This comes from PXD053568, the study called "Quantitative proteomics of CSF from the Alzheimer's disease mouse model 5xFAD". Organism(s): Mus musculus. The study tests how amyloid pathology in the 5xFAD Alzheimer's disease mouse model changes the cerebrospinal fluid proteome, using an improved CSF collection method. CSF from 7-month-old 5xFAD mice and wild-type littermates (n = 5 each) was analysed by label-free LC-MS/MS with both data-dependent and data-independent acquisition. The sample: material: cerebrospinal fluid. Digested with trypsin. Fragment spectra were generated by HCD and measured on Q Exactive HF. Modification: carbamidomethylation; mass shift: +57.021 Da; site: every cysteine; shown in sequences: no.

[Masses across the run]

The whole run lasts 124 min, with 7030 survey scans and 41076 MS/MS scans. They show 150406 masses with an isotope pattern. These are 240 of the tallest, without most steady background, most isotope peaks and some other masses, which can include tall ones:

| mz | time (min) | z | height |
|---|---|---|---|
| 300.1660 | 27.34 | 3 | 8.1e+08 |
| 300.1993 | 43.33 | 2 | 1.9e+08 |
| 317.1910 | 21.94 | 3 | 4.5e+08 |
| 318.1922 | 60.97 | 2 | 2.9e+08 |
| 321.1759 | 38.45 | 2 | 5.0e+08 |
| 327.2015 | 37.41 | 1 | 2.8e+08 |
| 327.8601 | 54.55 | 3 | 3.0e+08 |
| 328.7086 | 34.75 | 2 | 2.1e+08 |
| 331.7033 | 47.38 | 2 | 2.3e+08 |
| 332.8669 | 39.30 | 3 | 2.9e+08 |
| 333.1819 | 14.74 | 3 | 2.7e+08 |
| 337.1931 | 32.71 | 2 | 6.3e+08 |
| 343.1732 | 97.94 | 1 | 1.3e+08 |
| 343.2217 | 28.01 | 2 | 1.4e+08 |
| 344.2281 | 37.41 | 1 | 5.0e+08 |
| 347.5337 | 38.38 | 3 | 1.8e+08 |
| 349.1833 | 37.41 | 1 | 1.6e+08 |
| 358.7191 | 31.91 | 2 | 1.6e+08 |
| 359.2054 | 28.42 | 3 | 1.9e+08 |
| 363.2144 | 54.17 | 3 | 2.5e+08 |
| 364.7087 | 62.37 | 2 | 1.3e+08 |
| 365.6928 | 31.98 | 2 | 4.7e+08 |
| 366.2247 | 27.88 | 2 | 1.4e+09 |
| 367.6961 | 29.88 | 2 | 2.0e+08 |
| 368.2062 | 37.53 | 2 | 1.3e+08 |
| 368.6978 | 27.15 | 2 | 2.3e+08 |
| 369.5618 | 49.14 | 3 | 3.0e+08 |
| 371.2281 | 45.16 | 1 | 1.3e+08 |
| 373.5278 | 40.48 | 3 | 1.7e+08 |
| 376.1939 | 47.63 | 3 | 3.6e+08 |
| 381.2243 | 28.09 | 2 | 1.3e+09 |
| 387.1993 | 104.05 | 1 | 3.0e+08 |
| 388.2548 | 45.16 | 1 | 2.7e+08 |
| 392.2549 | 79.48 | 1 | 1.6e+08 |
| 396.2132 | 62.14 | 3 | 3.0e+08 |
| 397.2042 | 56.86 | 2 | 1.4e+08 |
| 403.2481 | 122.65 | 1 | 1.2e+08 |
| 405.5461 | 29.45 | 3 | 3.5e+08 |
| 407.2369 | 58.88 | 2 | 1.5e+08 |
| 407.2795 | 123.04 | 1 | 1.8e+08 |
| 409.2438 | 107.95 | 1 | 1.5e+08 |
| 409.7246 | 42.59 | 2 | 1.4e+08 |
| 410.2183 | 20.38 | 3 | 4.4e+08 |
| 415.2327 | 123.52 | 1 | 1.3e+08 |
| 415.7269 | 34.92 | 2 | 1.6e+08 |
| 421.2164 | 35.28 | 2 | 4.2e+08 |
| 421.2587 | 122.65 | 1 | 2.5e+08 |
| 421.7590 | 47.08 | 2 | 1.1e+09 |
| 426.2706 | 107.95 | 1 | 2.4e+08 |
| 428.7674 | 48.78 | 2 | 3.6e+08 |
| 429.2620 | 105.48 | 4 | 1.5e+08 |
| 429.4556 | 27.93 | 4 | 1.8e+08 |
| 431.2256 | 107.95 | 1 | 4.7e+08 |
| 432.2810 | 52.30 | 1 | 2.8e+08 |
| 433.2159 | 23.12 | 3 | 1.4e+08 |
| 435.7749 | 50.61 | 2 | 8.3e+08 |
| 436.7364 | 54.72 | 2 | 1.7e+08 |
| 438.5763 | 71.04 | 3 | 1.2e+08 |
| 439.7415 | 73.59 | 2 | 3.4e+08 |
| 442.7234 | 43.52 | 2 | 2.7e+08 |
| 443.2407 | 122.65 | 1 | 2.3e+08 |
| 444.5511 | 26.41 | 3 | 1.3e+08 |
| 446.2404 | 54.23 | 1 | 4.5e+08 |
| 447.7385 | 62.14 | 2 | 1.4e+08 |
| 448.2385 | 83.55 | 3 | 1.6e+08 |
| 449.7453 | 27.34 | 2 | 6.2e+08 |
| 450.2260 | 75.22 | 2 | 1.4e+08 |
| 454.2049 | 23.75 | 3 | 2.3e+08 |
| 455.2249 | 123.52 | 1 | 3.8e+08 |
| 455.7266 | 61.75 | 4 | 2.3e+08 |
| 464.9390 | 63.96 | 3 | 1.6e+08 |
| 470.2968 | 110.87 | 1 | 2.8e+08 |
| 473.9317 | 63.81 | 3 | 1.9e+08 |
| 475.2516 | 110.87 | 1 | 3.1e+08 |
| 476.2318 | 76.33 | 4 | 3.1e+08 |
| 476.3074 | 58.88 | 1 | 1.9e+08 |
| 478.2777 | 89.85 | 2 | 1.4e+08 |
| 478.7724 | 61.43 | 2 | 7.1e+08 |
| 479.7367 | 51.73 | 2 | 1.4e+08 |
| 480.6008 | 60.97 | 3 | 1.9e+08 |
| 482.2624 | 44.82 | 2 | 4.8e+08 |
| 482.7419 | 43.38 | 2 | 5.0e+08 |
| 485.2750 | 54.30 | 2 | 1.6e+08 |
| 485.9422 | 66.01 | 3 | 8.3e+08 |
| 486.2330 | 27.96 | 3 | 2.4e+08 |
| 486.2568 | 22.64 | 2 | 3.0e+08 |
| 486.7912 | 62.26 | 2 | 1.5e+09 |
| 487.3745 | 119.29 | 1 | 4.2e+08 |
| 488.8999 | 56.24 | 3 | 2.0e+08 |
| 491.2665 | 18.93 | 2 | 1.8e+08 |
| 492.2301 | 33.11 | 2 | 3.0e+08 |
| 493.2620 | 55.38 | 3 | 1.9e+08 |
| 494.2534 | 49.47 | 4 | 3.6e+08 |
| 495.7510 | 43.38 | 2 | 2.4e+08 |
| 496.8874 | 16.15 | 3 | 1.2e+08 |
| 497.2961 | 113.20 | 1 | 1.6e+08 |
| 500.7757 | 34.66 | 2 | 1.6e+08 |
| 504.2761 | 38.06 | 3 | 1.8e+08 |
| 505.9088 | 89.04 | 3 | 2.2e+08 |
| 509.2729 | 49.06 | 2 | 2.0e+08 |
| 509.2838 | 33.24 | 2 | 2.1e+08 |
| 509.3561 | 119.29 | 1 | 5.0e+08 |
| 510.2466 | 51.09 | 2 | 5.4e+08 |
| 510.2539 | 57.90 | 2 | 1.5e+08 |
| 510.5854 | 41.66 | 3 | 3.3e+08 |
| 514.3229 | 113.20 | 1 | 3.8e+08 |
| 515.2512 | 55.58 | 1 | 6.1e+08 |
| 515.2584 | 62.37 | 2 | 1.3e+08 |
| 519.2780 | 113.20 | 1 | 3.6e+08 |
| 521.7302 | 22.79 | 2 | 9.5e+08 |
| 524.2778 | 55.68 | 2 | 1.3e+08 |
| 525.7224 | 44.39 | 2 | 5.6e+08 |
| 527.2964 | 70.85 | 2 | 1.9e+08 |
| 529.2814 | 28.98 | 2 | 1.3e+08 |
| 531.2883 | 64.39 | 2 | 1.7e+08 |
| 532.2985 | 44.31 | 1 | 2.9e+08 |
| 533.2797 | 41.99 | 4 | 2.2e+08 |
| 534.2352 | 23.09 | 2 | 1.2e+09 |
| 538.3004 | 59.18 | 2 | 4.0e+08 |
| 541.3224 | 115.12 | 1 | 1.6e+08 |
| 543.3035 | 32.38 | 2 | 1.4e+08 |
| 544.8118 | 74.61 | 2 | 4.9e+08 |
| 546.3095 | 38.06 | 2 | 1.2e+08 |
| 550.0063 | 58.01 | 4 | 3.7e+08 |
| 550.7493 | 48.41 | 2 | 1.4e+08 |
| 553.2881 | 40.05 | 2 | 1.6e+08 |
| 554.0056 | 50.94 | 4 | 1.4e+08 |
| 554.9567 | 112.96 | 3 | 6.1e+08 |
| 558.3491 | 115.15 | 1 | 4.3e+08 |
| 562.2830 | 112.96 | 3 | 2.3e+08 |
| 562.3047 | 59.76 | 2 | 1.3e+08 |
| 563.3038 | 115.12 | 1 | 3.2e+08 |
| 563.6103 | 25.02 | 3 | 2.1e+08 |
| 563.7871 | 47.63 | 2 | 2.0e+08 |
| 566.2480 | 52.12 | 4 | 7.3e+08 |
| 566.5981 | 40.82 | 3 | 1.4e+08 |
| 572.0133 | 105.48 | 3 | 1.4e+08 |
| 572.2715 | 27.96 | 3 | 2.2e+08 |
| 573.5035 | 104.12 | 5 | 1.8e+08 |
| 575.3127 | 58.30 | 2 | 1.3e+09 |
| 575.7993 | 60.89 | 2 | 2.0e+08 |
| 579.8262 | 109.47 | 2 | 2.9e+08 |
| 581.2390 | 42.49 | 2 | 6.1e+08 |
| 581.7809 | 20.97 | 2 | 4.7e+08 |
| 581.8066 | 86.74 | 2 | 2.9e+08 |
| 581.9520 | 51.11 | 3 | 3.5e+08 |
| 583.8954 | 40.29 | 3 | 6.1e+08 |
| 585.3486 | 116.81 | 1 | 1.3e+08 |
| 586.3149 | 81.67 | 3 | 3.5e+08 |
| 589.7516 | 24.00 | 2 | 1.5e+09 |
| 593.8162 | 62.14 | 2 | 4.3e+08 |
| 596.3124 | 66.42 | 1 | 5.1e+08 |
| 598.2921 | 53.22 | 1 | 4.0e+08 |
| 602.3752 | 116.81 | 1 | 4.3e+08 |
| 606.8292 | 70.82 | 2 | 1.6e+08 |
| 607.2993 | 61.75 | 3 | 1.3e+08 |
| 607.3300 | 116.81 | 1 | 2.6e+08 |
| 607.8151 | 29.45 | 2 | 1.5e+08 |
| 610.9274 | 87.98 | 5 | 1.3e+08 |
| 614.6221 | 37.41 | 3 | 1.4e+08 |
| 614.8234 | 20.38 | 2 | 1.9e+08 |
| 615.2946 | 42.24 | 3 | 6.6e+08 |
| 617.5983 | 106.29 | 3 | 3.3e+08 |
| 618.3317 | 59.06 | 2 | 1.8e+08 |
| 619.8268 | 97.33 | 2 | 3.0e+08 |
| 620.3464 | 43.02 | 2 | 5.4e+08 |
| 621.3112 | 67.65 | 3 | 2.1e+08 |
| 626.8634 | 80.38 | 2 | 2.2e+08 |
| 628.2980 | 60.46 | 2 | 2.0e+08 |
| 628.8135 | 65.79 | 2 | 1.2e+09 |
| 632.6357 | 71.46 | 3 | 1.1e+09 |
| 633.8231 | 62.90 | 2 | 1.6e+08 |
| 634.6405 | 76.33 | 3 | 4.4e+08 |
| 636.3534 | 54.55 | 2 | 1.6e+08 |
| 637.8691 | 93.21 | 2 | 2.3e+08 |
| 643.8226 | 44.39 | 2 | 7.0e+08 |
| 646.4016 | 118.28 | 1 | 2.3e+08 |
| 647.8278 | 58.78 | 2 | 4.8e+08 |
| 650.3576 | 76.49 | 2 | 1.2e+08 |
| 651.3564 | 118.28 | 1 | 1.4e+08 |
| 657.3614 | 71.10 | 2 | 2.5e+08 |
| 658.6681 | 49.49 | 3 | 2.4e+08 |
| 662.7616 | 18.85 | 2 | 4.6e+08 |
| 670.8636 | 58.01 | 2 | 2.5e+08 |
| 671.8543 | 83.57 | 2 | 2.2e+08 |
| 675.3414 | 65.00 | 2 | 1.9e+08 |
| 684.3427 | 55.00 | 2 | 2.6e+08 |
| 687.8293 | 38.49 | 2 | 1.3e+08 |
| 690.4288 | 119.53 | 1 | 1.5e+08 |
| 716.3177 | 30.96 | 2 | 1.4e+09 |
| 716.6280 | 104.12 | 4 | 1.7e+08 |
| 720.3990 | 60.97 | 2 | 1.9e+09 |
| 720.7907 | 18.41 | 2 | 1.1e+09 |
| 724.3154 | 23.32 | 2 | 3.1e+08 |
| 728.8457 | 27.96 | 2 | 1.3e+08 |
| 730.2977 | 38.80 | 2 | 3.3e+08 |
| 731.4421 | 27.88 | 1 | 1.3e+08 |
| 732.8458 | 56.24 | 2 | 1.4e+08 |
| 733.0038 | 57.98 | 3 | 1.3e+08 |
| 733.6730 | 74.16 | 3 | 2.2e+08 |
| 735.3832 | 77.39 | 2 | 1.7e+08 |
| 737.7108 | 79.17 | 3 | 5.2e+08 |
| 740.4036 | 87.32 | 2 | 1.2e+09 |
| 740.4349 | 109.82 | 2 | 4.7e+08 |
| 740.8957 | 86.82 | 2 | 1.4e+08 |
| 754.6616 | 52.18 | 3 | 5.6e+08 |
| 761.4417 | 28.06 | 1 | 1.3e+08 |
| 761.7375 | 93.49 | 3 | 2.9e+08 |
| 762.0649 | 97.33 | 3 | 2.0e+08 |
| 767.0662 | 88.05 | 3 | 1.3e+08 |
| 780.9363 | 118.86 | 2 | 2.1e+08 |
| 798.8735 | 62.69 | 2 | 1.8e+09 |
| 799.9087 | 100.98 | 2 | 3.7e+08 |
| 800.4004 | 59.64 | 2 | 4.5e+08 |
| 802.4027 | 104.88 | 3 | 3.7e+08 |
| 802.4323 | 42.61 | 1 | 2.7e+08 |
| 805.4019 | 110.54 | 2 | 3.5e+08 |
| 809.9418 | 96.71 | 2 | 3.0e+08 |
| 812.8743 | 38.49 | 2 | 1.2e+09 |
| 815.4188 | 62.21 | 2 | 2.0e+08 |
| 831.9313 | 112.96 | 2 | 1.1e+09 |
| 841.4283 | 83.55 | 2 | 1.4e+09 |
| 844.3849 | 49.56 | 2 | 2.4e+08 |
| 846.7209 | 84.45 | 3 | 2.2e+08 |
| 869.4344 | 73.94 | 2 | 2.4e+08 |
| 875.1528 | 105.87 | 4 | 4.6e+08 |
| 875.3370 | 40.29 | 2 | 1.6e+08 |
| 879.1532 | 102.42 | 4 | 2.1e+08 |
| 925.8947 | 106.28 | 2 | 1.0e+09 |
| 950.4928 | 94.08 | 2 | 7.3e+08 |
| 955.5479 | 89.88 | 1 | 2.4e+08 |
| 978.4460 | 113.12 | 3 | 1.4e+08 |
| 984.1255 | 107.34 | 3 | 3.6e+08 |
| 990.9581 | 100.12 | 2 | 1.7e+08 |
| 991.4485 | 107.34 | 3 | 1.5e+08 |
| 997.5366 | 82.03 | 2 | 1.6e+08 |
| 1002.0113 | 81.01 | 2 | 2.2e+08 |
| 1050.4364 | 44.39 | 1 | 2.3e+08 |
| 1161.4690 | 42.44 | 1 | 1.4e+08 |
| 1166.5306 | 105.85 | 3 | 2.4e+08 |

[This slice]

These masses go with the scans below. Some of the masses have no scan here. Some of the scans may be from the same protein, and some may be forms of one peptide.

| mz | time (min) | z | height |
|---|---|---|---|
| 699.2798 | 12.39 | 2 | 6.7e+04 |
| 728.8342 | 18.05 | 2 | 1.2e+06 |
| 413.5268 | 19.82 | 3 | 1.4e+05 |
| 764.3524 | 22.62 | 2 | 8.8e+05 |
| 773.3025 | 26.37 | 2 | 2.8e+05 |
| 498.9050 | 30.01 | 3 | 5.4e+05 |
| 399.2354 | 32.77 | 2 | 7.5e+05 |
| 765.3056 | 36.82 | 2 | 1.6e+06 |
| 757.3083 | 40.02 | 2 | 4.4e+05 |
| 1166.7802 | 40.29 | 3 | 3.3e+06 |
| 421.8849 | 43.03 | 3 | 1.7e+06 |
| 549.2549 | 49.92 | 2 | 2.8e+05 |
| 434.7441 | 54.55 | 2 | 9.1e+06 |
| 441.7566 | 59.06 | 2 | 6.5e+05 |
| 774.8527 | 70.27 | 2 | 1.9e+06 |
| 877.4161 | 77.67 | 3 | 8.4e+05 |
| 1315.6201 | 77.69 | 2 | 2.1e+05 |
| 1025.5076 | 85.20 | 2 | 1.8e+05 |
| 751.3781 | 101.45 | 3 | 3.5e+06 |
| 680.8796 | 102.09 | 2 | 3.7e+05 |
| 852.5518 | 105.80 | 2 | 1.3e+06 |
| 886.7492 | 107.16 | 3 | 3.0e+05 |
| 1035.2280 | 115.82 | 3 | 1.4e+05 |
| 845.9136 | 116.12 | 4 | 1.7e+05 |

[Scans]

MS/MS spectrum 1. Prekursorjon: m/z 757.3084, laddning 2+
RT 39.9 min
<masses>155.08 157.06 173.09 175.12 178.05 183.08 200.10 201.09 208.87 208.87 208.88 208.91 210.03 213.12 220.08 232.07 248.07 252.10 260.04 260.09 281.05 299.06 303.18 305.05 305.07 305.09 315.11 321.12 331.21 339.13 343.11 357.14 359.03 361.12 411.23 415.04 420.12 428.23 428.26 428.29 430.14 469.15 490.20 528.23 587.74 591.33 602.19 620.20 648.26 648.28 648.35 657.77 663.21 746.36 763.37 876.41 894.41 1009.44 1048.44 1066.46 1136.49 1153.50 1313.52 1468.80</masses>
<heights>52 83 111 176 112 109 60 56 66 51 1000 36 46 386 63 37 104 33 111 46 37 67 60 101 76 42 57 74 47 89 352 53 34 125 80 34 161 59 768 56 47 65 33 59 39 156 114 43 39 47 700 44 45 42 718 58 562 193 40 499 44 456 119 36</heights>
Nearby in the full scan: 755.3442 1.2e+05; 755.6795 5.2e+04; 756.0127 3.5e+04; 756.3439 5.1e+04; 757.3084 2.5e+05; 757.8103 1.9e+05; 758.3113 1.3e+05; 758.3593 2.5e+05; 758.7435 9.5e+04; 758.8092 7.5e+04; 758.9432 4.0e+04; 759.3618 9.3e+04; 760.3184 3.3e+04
Call: EACSGDMDGYPGVR (99%)
Annotation: 155.08 [int(PG)] | 173.09 [a2] | 175.12 [y1] | 183.08 [b2-H2O] | 201.09 [b2] | 220.08 [int(CS-CO)] | 232.07 [int(AC)] | 248.07 [int(CS)] | 260.09 [int(SGD)] | 305.09 [int(CSG)] | 331.21 [y3] | 343.11 [b3-H2O] | 361.12 [b3] | 411.23 [y4-NH3] | 420.12 [int(CSGD)] | 428.26 [y4] | 430.14 [b4-H2O] | 591.33 [y5] | 602.19 [b6-H2O] | 620.20 [b6] | 648.26 [y12-H2O++] | 648.35 [y6] | 763.37 [y7] | 876.41 [y8-H2O] | 894.41 [y8] | 1009.44 [y9] | 1048.44 [y10-H2O] | 1066.46 [y10] | 1153.50 [y11] | 1313.52 [y12]

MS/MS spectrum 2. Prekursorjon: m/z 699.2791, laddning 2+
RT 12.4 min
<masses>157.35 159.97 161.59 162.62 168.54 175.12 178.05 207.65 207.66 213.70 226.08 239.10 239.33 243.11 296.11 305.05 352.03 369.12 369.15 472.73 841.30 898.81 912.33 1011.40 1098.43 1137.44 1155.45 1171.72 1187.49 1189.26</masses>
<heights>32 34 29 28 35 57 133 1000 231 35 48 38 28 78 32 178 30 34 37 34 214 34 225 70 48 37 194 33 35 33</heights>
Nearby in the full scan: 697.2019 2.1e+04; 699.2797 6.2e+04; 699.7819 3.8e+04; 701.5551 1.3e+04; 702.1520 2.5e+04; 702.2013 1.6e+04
Call: NQGSVAGSCSCDR (99%)
Annotation: 175.12 [y1] | 226.08 [b2-NH3] | 243.11 [b2] | 369.15 [b4-H2O] | 841.30 [y7] | 912.33 [y8] | 1011.40 [y9] | 1098.43 [y10] | 1137.44 [y11-H2O] | 1155.45 [y11]

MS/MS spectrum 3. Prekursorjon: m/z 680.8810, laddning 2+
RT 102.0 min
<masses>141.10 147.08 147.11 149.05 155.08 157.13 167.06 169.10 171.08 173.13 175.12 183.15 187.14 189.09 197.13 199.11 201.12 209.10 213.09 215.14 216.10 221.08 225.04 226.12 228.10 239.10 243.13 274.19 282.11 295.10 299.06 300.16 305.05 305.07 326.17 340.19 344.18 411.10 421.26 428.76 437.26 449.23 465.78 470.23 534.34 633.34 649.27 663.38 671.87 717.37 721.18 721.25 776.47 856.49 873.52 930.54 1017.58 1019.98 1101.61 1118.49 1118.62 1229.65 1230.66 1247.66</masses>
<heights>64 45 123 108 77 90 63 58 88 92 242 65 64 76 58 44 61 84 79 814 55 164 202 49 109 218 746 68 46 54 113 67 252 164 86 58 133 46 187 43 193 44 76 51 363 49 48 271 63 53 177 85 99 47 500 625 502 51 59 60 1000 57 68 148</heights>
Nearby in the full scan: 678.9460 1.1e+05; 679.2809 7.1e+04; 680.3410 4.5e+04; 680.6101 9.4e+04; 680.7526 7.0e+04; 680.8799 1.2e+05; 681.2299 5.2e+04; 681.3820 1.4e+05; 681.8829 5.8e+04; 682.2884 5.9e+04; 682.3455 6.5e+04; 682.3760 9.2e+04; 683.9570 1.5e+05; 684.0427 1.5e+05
Call: IETSGPLELFVR (99%)
Annotation: 155.08 [int(GP)] | 171.08 [int(TS-H2O)] | 175.12 [y1] | 189.09 [int(TS)] | 215.14 [a2] | 243.13 [b2] | 274.19 [y2] | 326.17 [b3-H2O] | 340.19 [int(PLE)] | 344.18 [b3] | 421.26 [y3] | 437.26 [y7++] | 465.78 [y8++] | 470.23 [b5-H2O] | 534.34 [y4] | 663.38 [y5] | 671.87 [precursor-H2O++] | 776.47 [y6] | 856.49 [y7-NH3] | 873.52 [y7] | 930.54 [y8] | 1017.58 [y9] | 1118.62 [y10] | 1229.65 [y11-H2O] | 1230.66 [y11-H2O M+1] | 1247.66 [y11]

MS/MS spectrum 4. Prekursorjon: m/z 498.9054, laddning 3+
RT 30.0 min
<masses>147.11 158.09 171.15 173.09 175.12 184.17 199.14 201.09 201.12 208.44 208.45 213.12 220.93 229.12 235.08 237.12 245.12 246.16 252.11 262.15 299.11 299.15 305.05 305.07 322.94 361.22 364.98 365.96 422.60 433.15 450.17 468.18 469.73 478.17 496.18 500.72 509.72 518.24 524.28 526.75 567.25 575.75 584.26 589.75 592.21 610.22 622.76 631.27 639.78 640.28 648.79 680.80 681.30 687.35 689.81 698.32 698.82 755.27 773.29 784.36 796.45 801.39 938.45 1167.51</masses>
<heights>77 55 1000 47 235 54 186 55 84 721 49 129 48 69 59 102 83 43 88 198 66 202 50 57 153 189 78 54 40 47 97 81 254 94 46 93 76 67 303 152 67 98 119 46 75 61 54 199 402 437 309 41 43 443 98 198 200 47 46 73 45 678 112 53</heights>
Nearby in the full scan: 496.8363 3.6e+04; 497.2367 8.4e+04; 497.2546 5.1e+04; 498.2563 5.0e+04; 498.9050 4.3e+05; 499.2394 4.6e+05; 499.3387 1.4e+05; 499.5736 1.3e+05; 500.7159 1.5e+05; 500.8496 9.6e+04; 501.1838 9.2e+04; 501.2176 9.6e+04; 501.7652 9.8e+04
Call: VVEDNHNYYVSR (99%)
Annotation: 158.09 [y1-NH3] | 171.15 [a2] | 175.12 [y1] | 199.14 [b2] | 201.12 [int(VE-CO)] | 229.12 [int(VE)] | 245.12 [y2-NH3] | 252.11 [int(NH)] | 262.15 [y2] | 361.22 [y3] | 469.73 [y7++] | 496.18 [int(EDNH)] | 518.24 [y8-NH3++] | 524.28 [y4] | 526.75 [y8++] | 575.75 [y9-NH3++] | 584.26 [y9++] | 639.78 [y10-H2O++] | 640.28 [y10-NH3++] | 648.79 [y10++] | 687.35 [y5] | 689.81 [y11-NH3++] | 698.32 [y11++] | 698.82 [y11++ M+1] | 784.36 [y6-NH3] | 801.39 [y6] | 938.45 [y7] | 1167.51 [y9]

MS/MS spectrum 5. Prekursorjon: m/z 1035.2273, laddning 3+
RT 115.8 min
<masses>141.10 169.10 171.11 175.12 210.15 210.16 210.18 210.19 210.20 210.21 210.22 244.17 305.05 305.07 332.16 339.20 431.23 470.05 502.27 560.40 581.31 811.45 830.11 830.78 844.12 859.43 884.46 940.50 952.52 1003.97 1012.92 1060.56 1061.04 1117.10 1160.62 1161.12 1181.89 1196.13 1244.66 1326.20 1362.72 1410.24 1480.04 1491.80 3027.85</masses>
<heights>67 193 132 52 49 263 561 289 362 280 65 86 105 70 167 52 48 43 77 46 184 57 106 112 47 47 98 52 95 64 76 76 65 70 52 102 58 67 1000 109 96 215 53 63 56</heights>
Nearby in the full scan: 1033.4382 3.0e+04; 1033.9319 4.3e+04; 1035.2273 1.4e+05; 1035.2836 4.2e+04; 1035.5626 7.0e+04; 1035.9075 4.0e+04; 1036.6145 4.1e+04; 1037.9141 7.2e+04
Call: VALPAYPASLTDVSLVLSELRPNDSGVYR picked at isotope +1 (90%)
Annotation: 171.11 [b2] | 175.12 [y1] | 332.16 [int(PAY)] | 581.31 [y5] | 940.50 [y26+++] | 952.52 [y17++] | 1060.56 [y19++] | 1117.10 [y20++] | 1160.62 [y21++] | 1161.12 [y21++ M+1] | 1196.13 [y22++] | 1244.66 [y23++] | 1326.20 [y24++] | 1410.24 [y26++]

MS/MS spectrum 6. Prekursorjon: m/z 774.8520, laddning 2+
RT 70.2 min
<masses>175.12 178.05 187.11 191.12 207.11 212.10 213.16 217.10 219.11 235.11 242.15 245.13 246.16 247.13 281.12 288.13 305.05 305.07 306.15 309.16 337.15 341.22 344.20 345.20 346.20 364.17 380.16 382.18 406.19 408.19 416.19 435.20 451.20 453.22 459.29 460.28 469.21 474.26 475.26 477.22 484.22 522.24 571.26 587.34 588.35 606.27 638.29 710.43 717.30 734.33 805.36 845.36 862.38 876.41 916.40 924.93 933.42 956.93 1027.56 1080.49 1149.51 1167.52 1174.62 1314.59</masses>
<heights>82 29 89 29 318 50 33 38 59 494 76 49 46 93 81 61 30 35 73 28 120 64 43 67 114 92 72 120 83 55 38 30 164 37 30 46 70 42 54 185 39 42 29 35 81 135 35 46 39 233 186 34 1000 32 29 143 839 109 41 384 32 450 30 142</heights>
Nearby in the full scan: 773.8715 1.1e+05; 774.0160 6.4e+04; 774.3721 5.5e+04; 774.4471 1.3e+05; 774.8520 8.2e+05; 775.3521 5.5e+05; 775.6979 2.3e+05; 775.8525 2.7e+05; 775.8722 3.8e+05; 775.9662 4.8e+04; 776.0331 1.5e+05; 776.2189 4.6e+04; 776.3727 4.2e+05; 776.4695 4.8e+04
Call: YAFSFAGAQEACAR (99%)
Annotation: 175.12 [y1] | 191.12 [int(AF-CO)] | 207.11 [a2] | 217.10 [b2-H2O] | 219.11 [int(AF)] | 235.11 [b2] | 246.16 [y2] | 288.13 [int(AFS-H2O)] | 306.15 [int(AFS)] | 364.17 [b3-H2O] | 382.18 [b3] | 406.19 [y3] | 451.20 [b4-H2O] | 453.22 [int(AFSF)] | 469.21 [b4] | 477.22 [y4] | 606.27 [y5] | 717.30 [y6-NH3] | 734.33 [y6] | 805.36 [y7] | 845.36 [y8-NH3] | 862.38 [y8] | 933.42 [y9] | 1080.49 [y10] | 1149.51 [y11-H2O] | 1167.52 [y11] | 1314.59 [y12]

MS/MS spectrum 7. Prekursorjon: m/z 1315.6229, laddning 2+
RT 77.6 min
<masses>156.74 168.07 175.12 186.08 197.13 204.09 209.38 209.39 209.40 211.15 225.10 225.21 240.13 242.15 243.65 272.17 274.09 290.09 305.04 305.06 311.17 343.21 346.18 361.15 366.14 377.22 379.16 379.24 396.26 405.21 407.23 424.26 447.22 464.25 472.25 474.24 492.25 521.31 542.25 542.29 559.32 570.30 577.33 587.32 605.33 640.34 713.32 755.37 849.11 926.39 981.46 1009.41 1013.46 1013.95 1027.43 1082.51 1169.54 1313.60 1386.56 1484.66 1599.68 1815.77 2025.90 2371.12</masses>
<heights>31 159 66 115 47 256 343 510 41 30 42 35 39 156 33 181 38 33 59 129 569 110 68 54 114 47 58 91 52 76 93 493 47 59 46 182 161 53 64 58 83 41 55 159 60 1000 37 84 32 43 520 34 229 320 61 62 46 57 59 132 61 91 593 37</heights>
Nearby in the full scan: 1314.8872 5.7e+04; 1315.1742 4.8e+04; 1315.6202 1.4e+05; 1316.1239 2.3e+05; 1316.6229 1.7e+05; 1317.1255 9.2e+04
Call: GAIYSIPISEDGGGGSSTPEDPAEAPR (99%)
Annotation: 175.12 [y1] | 211.15 [int(IP)] | 242.15 [b3] | 272.17 [y2] | 343.21 [y3] | 377.22 [a4] | 405.21 [b4] | 464.25 [a5] | 472.25 [y4] | 474.24 [b5-H2O] | 492.25 [b5] | 577.33 [a6] | 587.32 [b6-H2O] | 605.33 [b6] | 640.34 [y6] | 755.37 [y7] | 981.46 [y9] | 1013.46 [y21++] | 1013.95 [y21++ M+1] | 1082.51 [y10] | 1169.54 [y11] | 1313.60 [y13] | 1484.66 [y16] | 1599.68 [y17] | 1815.77 [y19] | 2025.90 [y21]

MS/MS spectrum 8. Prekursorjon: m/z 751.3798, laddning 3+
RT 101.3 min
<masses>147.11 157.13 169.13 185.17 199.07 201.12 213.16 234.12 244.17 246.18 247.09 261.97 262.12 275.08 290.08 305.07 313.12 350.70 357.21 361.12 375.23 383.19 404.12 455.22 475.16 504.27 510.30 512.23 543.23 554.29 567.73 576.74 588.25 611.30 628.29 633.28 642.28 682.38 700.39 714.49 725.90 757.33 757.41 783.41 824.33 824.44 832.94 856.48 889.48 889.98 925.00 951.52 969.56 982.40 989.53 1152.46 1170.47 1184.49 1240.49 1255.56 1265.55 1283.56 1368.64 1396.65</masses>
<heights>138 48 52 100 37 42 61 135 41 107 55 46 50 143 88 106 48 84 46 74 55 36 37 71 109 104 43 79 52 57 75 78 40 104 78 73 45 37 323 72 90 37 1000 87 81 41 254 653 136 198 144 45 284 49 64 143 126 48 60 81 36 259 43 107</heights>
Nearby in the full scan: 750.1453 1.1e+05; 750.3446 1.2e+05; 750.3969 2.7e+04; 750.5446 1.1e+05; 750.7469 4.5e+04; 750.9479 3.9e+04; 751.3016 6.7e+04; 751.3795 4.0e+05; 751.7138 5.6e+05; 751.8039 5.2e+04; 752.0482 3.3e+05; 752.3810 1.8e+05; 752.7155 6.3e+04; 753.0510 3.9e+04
Call: no confident match

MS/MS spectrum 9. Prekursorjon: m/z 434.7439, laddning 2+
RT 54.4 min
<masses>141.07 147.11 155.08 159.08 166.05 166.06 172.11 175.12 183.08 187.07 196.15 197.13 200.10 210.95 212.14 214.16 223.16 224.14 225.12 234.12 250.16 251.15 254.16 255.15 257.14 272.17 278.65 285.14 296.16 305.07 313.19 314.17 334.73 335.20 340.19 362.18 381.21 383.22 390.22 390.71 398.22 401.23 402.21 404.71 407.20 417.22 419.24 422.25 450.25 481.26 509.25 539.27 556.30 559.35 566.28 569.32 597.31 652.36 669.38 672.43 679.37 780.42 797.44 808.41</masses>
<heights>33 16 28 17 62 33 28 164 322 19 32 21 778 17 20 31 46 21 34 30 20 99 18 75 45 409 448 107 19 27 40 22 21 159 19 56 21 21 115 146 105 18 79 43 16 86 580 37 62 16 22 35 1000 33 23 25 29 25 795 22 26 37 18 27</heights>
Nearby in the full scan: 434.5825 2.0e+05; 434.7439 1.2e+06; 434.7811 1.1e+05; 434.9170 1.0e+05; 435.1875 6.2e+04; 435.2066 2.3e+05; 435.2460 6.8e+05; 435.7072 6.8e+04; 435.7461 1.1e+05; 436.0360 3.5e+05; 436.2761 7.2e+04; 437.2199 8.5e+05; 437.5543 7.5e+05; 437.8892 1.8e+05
Call: AQHIFPR (70%); or none of these (30%)
Annotation: 172.11 [a2] | 175.12 [y1] | 183.08 [b2-NH3] | 200.10 [b2] | 223.16 [int(HI-CO)] | 251.15 [int(HI)] | 254.16 [y2-H2O] | 255.15 [y2-NH3] | 272.17 [y2] | 335.20 [y5++] | 390.71 [y6-NH3++] | 398.22 [int(HIF)] | 401.23 [y3-H2O] | 402.21 [y3-NH3] | 419.24 [y3] | 422.25 [a4] | 450.25 [b4] | 569.32 [a5] | 597.31 [b5] | 652.36 [y5-NH3] | 669.38 [y5] | 780.42 [y6-NH3] | 797.44 [y6]

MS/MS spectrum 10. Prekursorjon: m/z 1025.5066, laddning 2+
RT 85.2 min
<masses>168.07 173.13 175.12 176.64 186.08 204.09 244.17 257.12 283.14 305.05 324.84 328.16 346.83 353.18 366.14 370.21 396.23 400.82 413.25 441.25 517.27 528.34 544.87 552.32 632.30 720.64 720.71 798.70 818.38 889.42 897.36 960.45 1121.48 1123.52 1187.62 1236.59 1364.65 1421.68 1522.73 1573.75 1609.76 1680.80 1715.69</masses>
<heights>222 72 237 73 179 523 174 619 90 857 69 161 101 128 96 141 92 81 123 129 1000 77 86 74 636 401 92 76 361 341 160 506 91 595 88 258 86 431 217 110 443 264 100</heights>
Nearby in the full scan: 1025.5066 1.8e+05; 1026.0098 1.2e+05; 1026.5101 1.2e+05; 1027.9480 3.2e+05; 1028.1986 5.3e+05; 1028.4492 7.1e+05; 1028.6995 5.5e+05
Call: GAQIASTGQLYAAWN(+0.98)GGLDR (99%)
Annotation: 175.12 [y1] | 257.12 [b3] | 353.18 [b4-NH3] | 370.21 [b4] | 413.25 [a5] | 441.25 [b5] | 517.27 [y5] | 632.30 [y6] | 818.38 [y7] | 889.42 [y8] | 960.45 [y9] | 1123.52 [y10] | 1236.59 [y11] | 1364.65 [y12] | 1421.68 [y13] | 1522.73 [y14] | 1609.76 [y15] | 1680.80 [y16]

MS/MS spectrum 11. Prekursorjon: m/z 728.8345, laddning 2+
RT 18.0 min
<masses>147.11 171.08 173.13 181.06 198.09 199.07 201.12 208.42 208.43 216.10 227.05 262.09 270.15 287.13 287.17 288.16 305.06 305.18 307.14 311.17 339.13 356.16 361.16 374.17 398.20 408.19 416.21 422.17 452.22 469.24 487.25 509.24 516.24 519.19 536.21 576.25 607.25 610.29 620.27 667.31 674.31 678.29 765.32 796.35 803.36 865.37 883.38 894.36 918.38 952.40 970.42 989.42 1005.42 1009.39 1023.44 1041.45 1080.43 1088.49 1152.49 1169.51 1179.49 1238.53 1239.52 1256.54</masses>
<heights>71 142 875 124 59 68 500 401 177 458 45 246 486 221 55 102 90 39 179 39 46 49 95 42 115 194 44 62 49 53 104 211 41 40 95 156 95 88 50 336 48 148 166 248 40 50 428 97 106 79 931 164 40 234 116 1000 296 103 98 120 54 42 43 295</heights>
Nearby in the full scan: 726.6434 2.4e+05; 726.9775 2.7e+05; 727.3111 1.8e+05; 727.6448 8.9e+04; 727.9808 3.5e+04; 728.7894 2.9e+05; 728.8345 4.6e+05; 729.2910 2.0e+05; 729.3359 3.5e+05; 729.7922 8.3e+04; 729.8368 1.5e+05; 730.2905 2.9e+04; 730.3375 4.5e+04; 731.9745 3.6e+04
Call: SLSQASSEGTTTCK (99%)
Annotation: 147.11 [y1] | 173.13 [a2] | 198.09 [int(SQ-H2O)] | 201.12 [b2] | 216.10 [int(SQ)] | 262.09 [int(TC)] | 270.15 [b3-H2O] | 287.13 [int(SQA)] | 288.16 [b3] | 307.14 [y2] | 374.17 [int(SQAS)] | 398.20 [b4-H2O] | 408.19 [y3] | 416.21 [b4] | 469.24 [b5-H2O] | 487.25 [b5] | 509.24 [y4] | 576.25 [y11-H2O++] | 610.29 [y5] | 620.27 [y12-NH3++] | 667.31 [y6] | 796.35 [y7] | 865.37 [y8-H2O] | 883.38 [y8] | 952.40 [y9-H2O] | 970.42 [y9] | 1023.44 [y10-H2O] | 1041.45 [y10] | 1152.49 [y11-NH3] | 1169.51 [y11] | 1238.53 [y12-H2O] | 1239.52 [y12-NH3] | 1256.54 [y12]

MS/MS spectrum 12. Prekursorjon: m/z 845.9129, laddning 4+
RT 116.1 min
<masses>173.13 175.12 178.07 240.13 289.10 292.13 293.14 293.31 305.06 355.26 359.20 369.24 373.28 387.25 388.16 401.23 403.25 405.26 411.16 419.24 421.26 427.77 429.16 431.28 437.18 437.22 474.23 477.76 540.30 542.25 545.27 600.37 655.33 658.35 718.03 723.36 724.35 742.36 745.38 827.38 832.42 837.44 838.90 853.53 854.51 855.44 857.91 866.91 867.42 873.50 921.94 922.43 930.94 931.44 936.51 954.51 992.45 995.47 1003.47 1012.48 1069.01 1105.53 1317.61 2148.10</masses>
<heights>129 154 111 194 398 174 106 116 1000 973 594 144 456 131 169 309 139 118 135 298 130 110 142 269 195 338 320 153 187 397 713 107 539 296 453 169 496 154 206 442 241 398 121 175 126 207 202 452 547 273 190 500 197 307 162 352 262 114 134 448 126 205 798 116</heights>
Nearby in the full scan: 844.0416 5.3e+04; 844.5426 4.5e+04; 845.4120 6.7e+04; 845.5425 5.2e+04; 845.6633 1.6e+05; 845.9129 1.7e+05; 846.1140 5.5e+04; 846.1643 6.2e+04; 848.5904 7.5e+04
Call: DPSELLSIVCQLYQGTEKPDICSSIADSPR picked at isotope +2 (95%)
Annotation: 175.12 [y1] | 289.10 [int(CQ)] | 292.13 [int(YQ)] | 359.20 [y3] | 388.16 [int(VCQ)] | 411.16 [b4-H2O] | 429.16 [b4] | 474.23 [y4] | 540.30 [int(PSELL)] | 542.25 [b5] | 545.27 [y5] | 655.33 [b6] | 658.35 [y6] | 723.36 [y13++] | 724.35 [b7-H2O] | 742.36 [b7] | 745.38 [y7] | 832.42 [y8] | 837.44 [b8-H2O] | 855.44 [b8] | 857.91 [y16-H2O++] | 866.91 [y16++] | 867.42 [y16++ M+1] | 921.94 [y17-H2O++] | 922.43 [y17-NH3++] | 930.94 [y17++] | 931.44 [y17++ M+1] | 936.51 [b9-H2O] | 954.51 [b9] | 992.45 [y9] | 1003.47 [y18-H2O++] | 1012.48 [y18++] | 1069.01 [y19++] | 1105.53 [y10] | 1317.61 [y12]

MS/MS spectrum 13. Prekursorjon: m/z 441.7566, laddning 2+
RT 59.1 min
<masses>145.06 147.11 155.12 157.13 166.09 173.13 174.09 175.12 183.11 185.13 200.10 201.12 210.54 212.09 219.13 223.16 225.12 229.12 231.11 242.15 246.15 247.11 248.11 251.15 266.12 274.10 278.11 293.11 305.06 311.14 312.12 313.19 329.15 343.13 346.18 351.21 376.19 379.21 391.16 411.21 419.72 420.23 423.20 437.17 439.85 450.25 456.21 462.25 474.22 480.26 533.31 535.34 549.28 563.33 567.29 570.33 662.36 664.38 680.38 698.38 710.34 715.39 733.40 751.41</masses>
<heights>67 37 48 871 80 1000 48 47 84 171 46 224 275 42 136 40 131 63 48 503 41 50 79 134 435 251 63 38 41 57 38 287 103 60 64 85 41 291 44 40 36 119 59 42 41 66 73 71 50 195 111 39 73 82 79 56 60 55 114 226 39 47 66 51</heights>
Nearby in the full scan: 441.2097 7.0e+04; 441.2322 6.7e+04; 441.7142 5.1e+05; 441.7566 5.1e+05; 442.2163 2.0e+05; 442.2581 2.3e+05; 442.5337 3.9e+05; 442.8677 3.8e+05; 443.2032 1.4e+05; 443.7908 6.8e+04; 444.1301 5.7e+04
Call: ALGAHLTSI (99%)
Annotation: 157.13 [a2] | 185.13 [b2] | 201.12 [y2-H2O] | 219.13 [y2] | 242.15 [b3] | 266.12 [int(GAH)] | 313.19 [b4] | 379.21 [int(LGAH)] | 450.25 [b5] | 535.34 [a6] | 563.33 [b6] | 570.33 [y5] | 664.38 [b7] | 680.38 [y7-H2O] | 698.38 [y7] | 733.40 [b8-H2O] | 751.41 [b8]

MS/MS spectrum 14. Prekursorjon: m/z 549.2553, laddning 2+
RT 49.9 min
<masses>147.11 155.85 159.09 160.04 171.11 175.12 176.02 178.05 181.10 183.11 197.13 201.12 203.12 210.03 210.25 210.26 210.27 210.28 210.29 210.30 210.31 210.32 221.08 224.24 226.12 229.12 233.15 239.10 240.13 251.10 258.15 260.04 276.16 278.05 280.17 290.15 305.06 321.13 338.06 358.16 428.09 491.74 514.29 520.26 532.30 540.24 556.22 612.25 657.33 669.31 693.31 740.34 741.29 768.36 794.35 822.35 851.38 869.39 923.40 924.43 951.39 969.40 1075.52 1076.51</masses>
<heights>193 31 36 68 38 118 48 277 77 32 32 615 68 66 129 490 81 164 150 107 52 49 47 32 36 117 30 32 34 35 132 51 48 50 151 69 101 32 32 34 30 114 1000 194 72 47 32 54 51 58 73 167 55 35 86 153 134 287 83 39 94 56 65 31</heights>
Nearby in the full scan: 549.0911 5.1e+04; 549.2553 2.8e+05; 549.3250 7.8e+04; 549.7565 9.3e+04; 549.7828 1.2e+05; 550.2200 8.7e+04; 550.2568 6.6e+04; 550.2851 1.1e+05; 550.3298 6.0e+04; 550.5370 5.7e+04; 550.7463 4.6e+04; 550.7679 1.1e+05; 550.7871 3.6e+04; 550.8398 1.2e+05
Call: DLEALEEEK and a sodium ion in place of a proton (+21.982 Da), position not fixed by the fragments (90%)
Annotation: 147.11 [y1] | 201.12 [a2] | 229.12 [b2] | 258.15 [y2-H2O] | 276.16 [y2] | 358.16 [b3] | 491.74 [y8++] | 540.24 [precursor-H2O++] | 556.22 [y4] | 669.31 [y5] | 693.31 [b6] | 740.34 [y6] | 794.35 [a7] | 822.35 [b7] | 851.38 [y7-H2O] | 869.39 [y7] | 923.40 [a8] | 951.39 [b8]

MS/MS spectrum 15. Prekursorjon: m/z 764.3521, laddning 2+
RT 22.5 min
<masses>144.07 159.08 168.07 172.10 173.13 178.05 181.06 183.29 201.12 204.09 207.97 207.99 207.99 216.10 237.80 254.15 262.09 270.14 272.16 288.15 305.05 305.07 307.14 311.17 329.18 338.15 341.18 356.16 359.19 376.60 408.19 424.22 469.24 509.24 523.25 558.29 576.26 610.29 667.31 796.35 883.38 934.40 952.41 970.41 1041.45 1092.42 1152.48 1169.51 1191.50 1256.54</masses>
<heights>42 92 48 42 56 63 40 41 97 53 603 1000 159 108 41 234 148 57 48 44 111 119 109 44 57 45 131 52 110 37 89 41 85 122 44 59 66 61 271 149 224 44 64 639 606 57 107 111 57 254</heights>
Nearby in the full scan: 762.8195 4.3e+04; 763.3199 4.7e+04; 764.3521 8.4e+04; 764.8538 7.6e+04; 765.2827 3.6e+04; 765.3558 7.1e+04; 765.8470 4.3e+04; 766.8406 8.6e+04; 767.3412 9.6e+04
Compared with scan 11, this peptide measures about 71.04 Da heavier. The peaks in common include that scan's y5, y6, y7, y8, y9, y10, y11 and y12. Shifted by that mass: that scan's b2 to 272.16 (b3 here), b3 to 359.19 (b4 here), b5 to 558.29 (b6 here).
Call: ASLSQASSEGTTTCK (99%)
Annotation: 159.08 [b2] | 173.13 [int(SL-CO)] | 201.12 [int(SL)] | 216.10 [int(SQ)] | 254.15 [b3-H2O] | 262.09 [int(TC)] | 270.14 [int(SLS-H2O)] | 272.16 [b3] | 288.15 [int(SLS)] | 307.14 [y2] | 311.17 [int(LSQ-H2O)] | 329.18 [int(LSQ)] | 341.18 [b4-H2O] | 359.19 [b4] | 408.19 [y3] | 469.24 [b5-H2O] | 509.24 [y4] | 558.29 [b6] | 576.26 [y11-H2O++] | 610.29 [y5] | 667.31 [y6] | 796.35 [y7] | 883.38 [y8] | 952.41 [y9-H2O] | 970.41 [y9] | 1041.45 [y10] | 1152.48 [y11-NH3] | 1169.51 [y11] | 1256.54 [y12]

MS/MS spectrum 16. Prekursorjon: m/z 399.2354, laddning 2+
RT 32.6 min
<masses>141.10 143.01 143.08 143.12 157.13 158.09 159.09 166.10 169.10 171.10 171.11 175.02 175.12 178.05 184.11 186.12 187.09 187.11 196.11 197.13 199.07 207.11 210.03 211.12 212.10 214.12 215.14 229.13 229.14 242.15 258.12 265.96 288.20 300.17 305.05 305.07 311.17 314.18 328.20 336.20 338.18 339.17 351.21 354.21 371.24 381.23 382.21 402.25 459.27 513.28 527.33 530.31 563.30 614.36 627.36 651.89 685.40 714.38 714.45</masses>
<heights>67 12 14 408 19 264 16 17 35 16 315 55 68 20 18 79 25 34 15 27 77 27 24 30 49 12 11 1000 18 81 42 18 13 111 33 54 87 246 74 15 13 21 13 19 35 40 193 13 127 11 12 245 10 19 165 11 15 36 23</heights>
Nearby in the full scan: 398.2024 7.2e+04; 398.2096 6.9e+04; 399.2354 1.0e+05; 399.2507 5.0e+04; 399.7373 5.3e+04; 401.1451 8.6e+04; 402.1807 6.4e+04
Call: AVPAGNIR (85%); or none of these (15%)
Annotation: 141.10 [int(PA-CO)] | 143.12 [a2] | 158.09 [y1-NH3] | 169.10 [int(PA)] | 171.11 [b2] | 175.12 [y1] | 197.13 [int(VP)] | 288.20 [y2] | 314.18 [y6++] | 402.25 [y3] | 459.27 [y4] | 513.28 [y5-NH3] | 530.31 [y5] | 627.36 [y6]

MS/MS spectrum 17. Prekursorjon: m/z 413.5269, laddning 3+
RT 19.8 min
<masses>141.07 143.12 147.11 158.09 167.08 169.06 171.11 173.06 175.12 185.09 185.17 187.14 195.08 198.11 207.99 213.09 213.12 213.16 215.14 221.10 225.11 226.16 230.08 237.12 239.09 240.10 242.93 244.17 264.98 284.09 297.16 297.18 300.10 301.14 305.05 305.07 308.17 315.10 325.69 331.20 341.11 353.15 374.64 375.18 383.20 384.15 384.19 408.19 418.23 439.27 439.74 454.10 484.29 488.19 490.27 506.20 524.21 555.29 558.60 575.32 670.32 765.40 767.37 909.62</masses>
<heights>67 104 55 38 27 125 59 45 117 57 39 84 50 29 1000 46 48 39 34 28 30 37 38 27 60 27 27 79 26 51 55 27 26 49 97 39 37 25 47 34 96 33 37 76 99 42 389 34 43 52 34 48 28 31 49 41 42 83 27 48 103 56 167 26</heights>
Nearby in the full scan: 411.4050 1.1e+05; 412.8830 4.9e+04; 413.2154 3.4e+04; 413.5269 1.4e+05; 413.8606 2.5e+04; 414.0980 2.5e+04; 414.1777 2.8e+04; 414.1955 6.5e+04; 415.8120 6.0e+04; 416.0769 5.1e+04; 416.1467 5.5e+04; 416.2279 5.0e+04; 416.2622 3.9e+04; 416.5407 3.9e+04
Call: EGDGLPDHSSPK (99%)
Annotation: 147.11 [y1] | 169.06 [b2-H2O] | 226.16 [y2-H2O] | 230.08 [int(GDG)] | 244.17 [y2] | 284.09 [b3-H2O] | 331.20 [y3] | 341.11 [b4-H2O] | 375.18 [y7-H2O++] | 384.19 [y7++] | 418.23 [y4] | 524.21 [int(PDHSS)] | 555.29 [y5] | 670.32 [y6] | 767.37 [y7]

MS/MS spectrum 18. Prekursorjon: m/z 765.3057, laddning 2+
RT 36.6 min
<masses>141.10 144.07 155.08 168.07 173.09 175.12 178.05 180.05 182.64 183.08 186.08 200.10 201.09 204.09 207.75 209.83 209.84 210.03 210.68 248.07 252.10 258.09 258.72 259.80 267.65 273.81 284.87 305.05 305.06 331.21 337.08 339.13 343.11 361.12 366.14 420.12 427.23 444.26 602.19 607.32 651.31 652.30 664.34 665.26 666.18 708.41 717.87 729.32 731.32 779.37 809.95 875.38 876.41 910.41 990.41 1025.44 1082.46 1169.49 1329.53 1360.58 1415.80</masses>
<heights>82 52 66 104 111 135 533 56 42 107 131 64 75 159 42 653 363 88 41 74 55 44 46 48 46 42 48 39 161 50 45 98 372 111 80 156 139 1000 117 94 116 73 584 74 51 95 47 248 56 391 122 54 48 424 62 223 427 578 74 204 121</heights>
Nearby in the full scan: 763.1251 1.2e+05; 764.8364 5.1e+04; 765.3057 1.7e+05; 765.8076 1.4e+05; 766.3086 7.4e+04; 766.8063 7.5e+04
Against scan 1, this peptide measures about 15.99 Da heavier. Recurring here: scan 1's b2, b3, y1 and y3. Shifted by that mass: that scan's y4 to 444.26, y5 to 607.32, y6 to 664.34, y7 to 779.37, y8 to 910.41.
Call: EACSGDMDGYP(+15.99)GVR (99%)
Annotation: 173.09 [a2] | 175.12 [y1] | 183.08 [b2-H2O] | 201.09 [b2] | 248.07 [int(CS)] | 331.21 [y3] | 343.11 [b3-H2O] | 361.12 [b3] | 420.12 [int(CSGD)] | 427.23 [y4-NH3] | 444.26 [y4] | 602.19 [b6-H2O] | 607.32 [y5] | 664.34 [y6] | 665.26 [y12++] | 779.37 [y7] | 910.41 [y8] | 1025.44 [y9] | 1082.46 [y10] | 1169.49 [y11] | 1329.53 [y12]

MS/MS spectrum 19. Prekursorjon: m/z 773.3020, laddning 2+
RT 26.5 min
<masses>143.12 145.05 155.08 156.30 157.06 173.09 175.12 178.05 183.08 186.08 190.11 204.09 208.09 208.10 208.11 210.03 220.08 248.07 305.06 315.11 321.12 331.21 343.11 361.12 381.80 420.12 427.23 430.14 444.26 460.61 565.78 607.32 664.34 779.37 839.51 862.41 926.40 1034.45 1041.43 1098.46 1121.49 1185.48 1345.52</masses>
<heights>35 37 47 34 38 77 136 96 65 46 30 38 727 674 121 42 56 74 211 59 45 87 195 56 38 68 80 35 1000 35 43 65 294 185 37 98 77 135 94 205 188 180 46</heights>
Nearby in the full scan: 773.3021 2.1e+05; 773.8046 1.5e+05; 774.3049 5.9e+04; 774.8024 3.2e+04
Relative to scan 18, the neutral mass is about 15.99 Da heavier. Recurring here: that scan's b3, y1, y3, y4, y5, y6 and y7. Shifted by that mass: that scan's y8 to 926.40, y9 to 1041.43, y10 to 1098.46, y11 to 1185.48, y12 to 1345.52.
Call: EACSGDM(+15.99)DGYP(+15.99)GVR (90%)
Annotation: 173.09 [a2] | 175.12 [y1] | 183.08 [b2-H2O] | 220.08 [int(CS-CO)] | 248.07 [int(CS)] | 331.21 [y3] | 343.11 [b3-H2O] | 361.12 [b3] | 420.12 [int(CSGD)] | 427.23 [y4-NH3] | 430.14 [b4-H2O] | 444.26 [y4] | 607.32 [y5] | 664.34 [y6] | 779.37 [y7] | 862.41 [y8-CH4SO] | 926.40 [y8] | 1034.45 [y10-CH4SO] | 1041.43 [y9] | 1098.46 [y10] | 1121.49 [y11-CH4SO] | 1185.48 [y11] | 1345.52 [y12]

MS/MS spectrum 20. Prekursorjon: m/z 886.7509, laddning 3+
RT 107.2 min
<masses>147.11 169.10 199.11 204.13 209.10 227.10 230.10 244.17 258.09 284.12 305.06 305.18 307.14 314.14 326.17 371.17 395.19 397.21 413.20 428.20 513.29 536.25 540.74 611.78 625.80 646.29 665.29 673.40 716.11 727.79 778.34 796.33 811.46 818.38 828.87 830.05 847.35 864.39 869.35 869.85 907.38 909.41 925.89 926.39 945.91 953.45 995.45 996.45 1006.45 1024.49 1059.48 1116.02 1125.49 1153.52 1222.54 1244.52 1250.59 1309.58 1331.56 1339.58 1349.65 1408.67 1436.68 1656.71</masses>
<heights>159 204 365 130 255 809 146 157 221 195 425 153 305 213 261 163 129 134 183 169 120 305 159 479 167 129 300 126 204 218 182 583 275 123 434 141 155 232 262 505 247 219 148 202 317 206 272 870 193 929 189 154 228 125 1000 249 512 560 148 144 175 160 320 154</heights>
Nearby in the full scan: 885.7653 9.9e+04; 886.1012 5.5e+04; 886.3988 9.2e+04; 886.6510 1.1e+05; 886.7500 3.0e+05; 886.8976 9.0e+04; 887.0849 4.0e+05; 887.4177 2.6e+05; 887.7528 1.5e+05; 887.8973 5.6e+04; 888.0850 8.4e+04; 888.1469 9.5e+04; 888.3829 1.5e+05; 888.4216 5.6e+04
Call: LGPCLQVYAPEVSPESIMECATGK with a sodium ion in place of a proton (+21.982 Da); the site is not settled (90%)
Annotation: 147.11 [y1] | 169.10 [int(AP)] | 199.11 [int(PE-CO)] | 204.13 [y2] | 227.10 [int(PE)] | 230.10 [int(PC-CO)] | 258.09 [int(PC)] | 305.18 [y3] | 314.14 [int(SPE)] | 371.17 [int(PCL)] | 413.20 [int(VSPE)] | 428.20 [b4] | 536.25 [y5] | 611.78 [y11++] | 646.29 [y12-H2O++] | 665.29 [y6] | 796.33 [y7] | 828.87 [y15++] | 830.05 [y22+++] | 864.39 [y16++] | 909.41 [y8] | 945.91 [y17++] | 995.45 [y18++] | 996.45 [y9] | 1059.48 [y19++] | 1116.02 [y20++] | 1125.49 [y10] | 1222.54 [y11] | 1250.59 [b11] | 1309.58 [y12] | 1349.65 [b12] | 1436.68 [b13] | 1656.71 [y15]

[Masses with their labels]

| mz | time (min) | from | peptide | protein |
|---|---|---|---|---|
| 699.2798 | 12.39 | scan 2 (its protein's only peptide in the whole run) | NQGSVAGSCSCDR | Cxcl16 (rests on one peptide) |
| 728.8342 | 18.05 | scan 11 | SLSQASSEGTTTCK | Ifi30 |
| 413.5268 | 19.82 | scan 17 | EGDGLPDHSSPK | Plxdc1 |
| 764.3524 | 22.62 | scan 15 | ASLSQASSEGTTTCK | Ifi30 |
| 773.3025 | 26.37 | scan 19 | EACSGDM(+15.99)DGYP(+15.99)GVR | Bcan |
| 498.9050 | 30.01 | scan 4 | VVEDNHNYYVSR | Plxdc1 |
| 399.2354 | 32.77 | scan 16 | AVPAGNIR | - |
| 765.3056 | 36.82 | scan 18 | EACSGDMDGYP(+15.99)GVR | Bcan |
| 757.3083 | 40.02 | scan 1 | EACSGDMDGYPGVR | Bcan |
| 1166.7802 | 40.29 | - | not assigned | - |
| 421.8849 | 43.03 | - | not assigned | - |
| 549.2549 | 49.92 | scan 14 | DLEALEEEK and a sodium ion in place of a proton (+21.982 Da), position not fixed by the fragments | Bcan |
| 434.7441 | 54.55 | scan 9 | AQHIFPR (uncertain) | - |
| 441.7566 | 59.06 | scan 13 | ALGAHLTSI | Bcan |
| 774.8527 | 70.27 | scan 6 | YAFSFAGAQEACAR | Bcan |
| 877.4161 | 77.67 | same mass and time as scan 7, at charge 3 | GAIYSIPISEDGGGGSSTPEDPAEAPR | Bcan |
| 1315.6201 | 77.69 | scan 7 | GAIYSIPISEDGGGGSSTPEDPAEAPR | Bcan |
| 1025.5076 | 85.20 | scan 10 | GAQIASTGQLYAAWN(+0.98)GGLDR | Bcan |
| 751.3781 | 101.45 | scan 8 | not assigned | - |
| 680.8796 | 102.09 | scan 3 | IETSGPLELFVR | Obp1b |
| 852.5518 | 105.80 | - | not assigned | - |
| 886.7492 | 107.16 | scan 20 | LGPCLQVYAPEVSPESIMECATGK + a sodium ion in place of a proton (+21.982 Da) (site open) | Ifi30 |
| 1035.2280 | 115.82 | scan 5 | VALPAYPASLTDVSLVLSELRPNDSGVYR picked at isotope +1 | Bcan |
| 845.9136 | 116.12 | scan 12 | DPSELLSIVCQLYQGTEKPDICSSIADSPR picked at isotope +2 | Ifi30 |

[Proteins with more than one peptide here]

- Scans 1, 5, 6, 7, 10, 13, 14, 18 and 19: 7 peptides of Brevican core protein (Bcan, Q61361). These scans cover residues 107-135, 167-180, 221-234, 280-299, 398-424, 456-464 and 694-702 of its 883 residues.
- Scans 4 and 17: 2 peptides of Plexin domain-containing protein 1 (Plxdc1, Q91ZV7). These scans cover residues 85-96 and 405-416 of its 500 residues.
- Scans 11, 12, 15 and 20: 4 peptides of Gamma-interferon-inducible lysosomal thiol reductase (Ifi30, Q9ESY9). These scans cover residues 27-41, 156-179 and 214-243 of its 248 residues.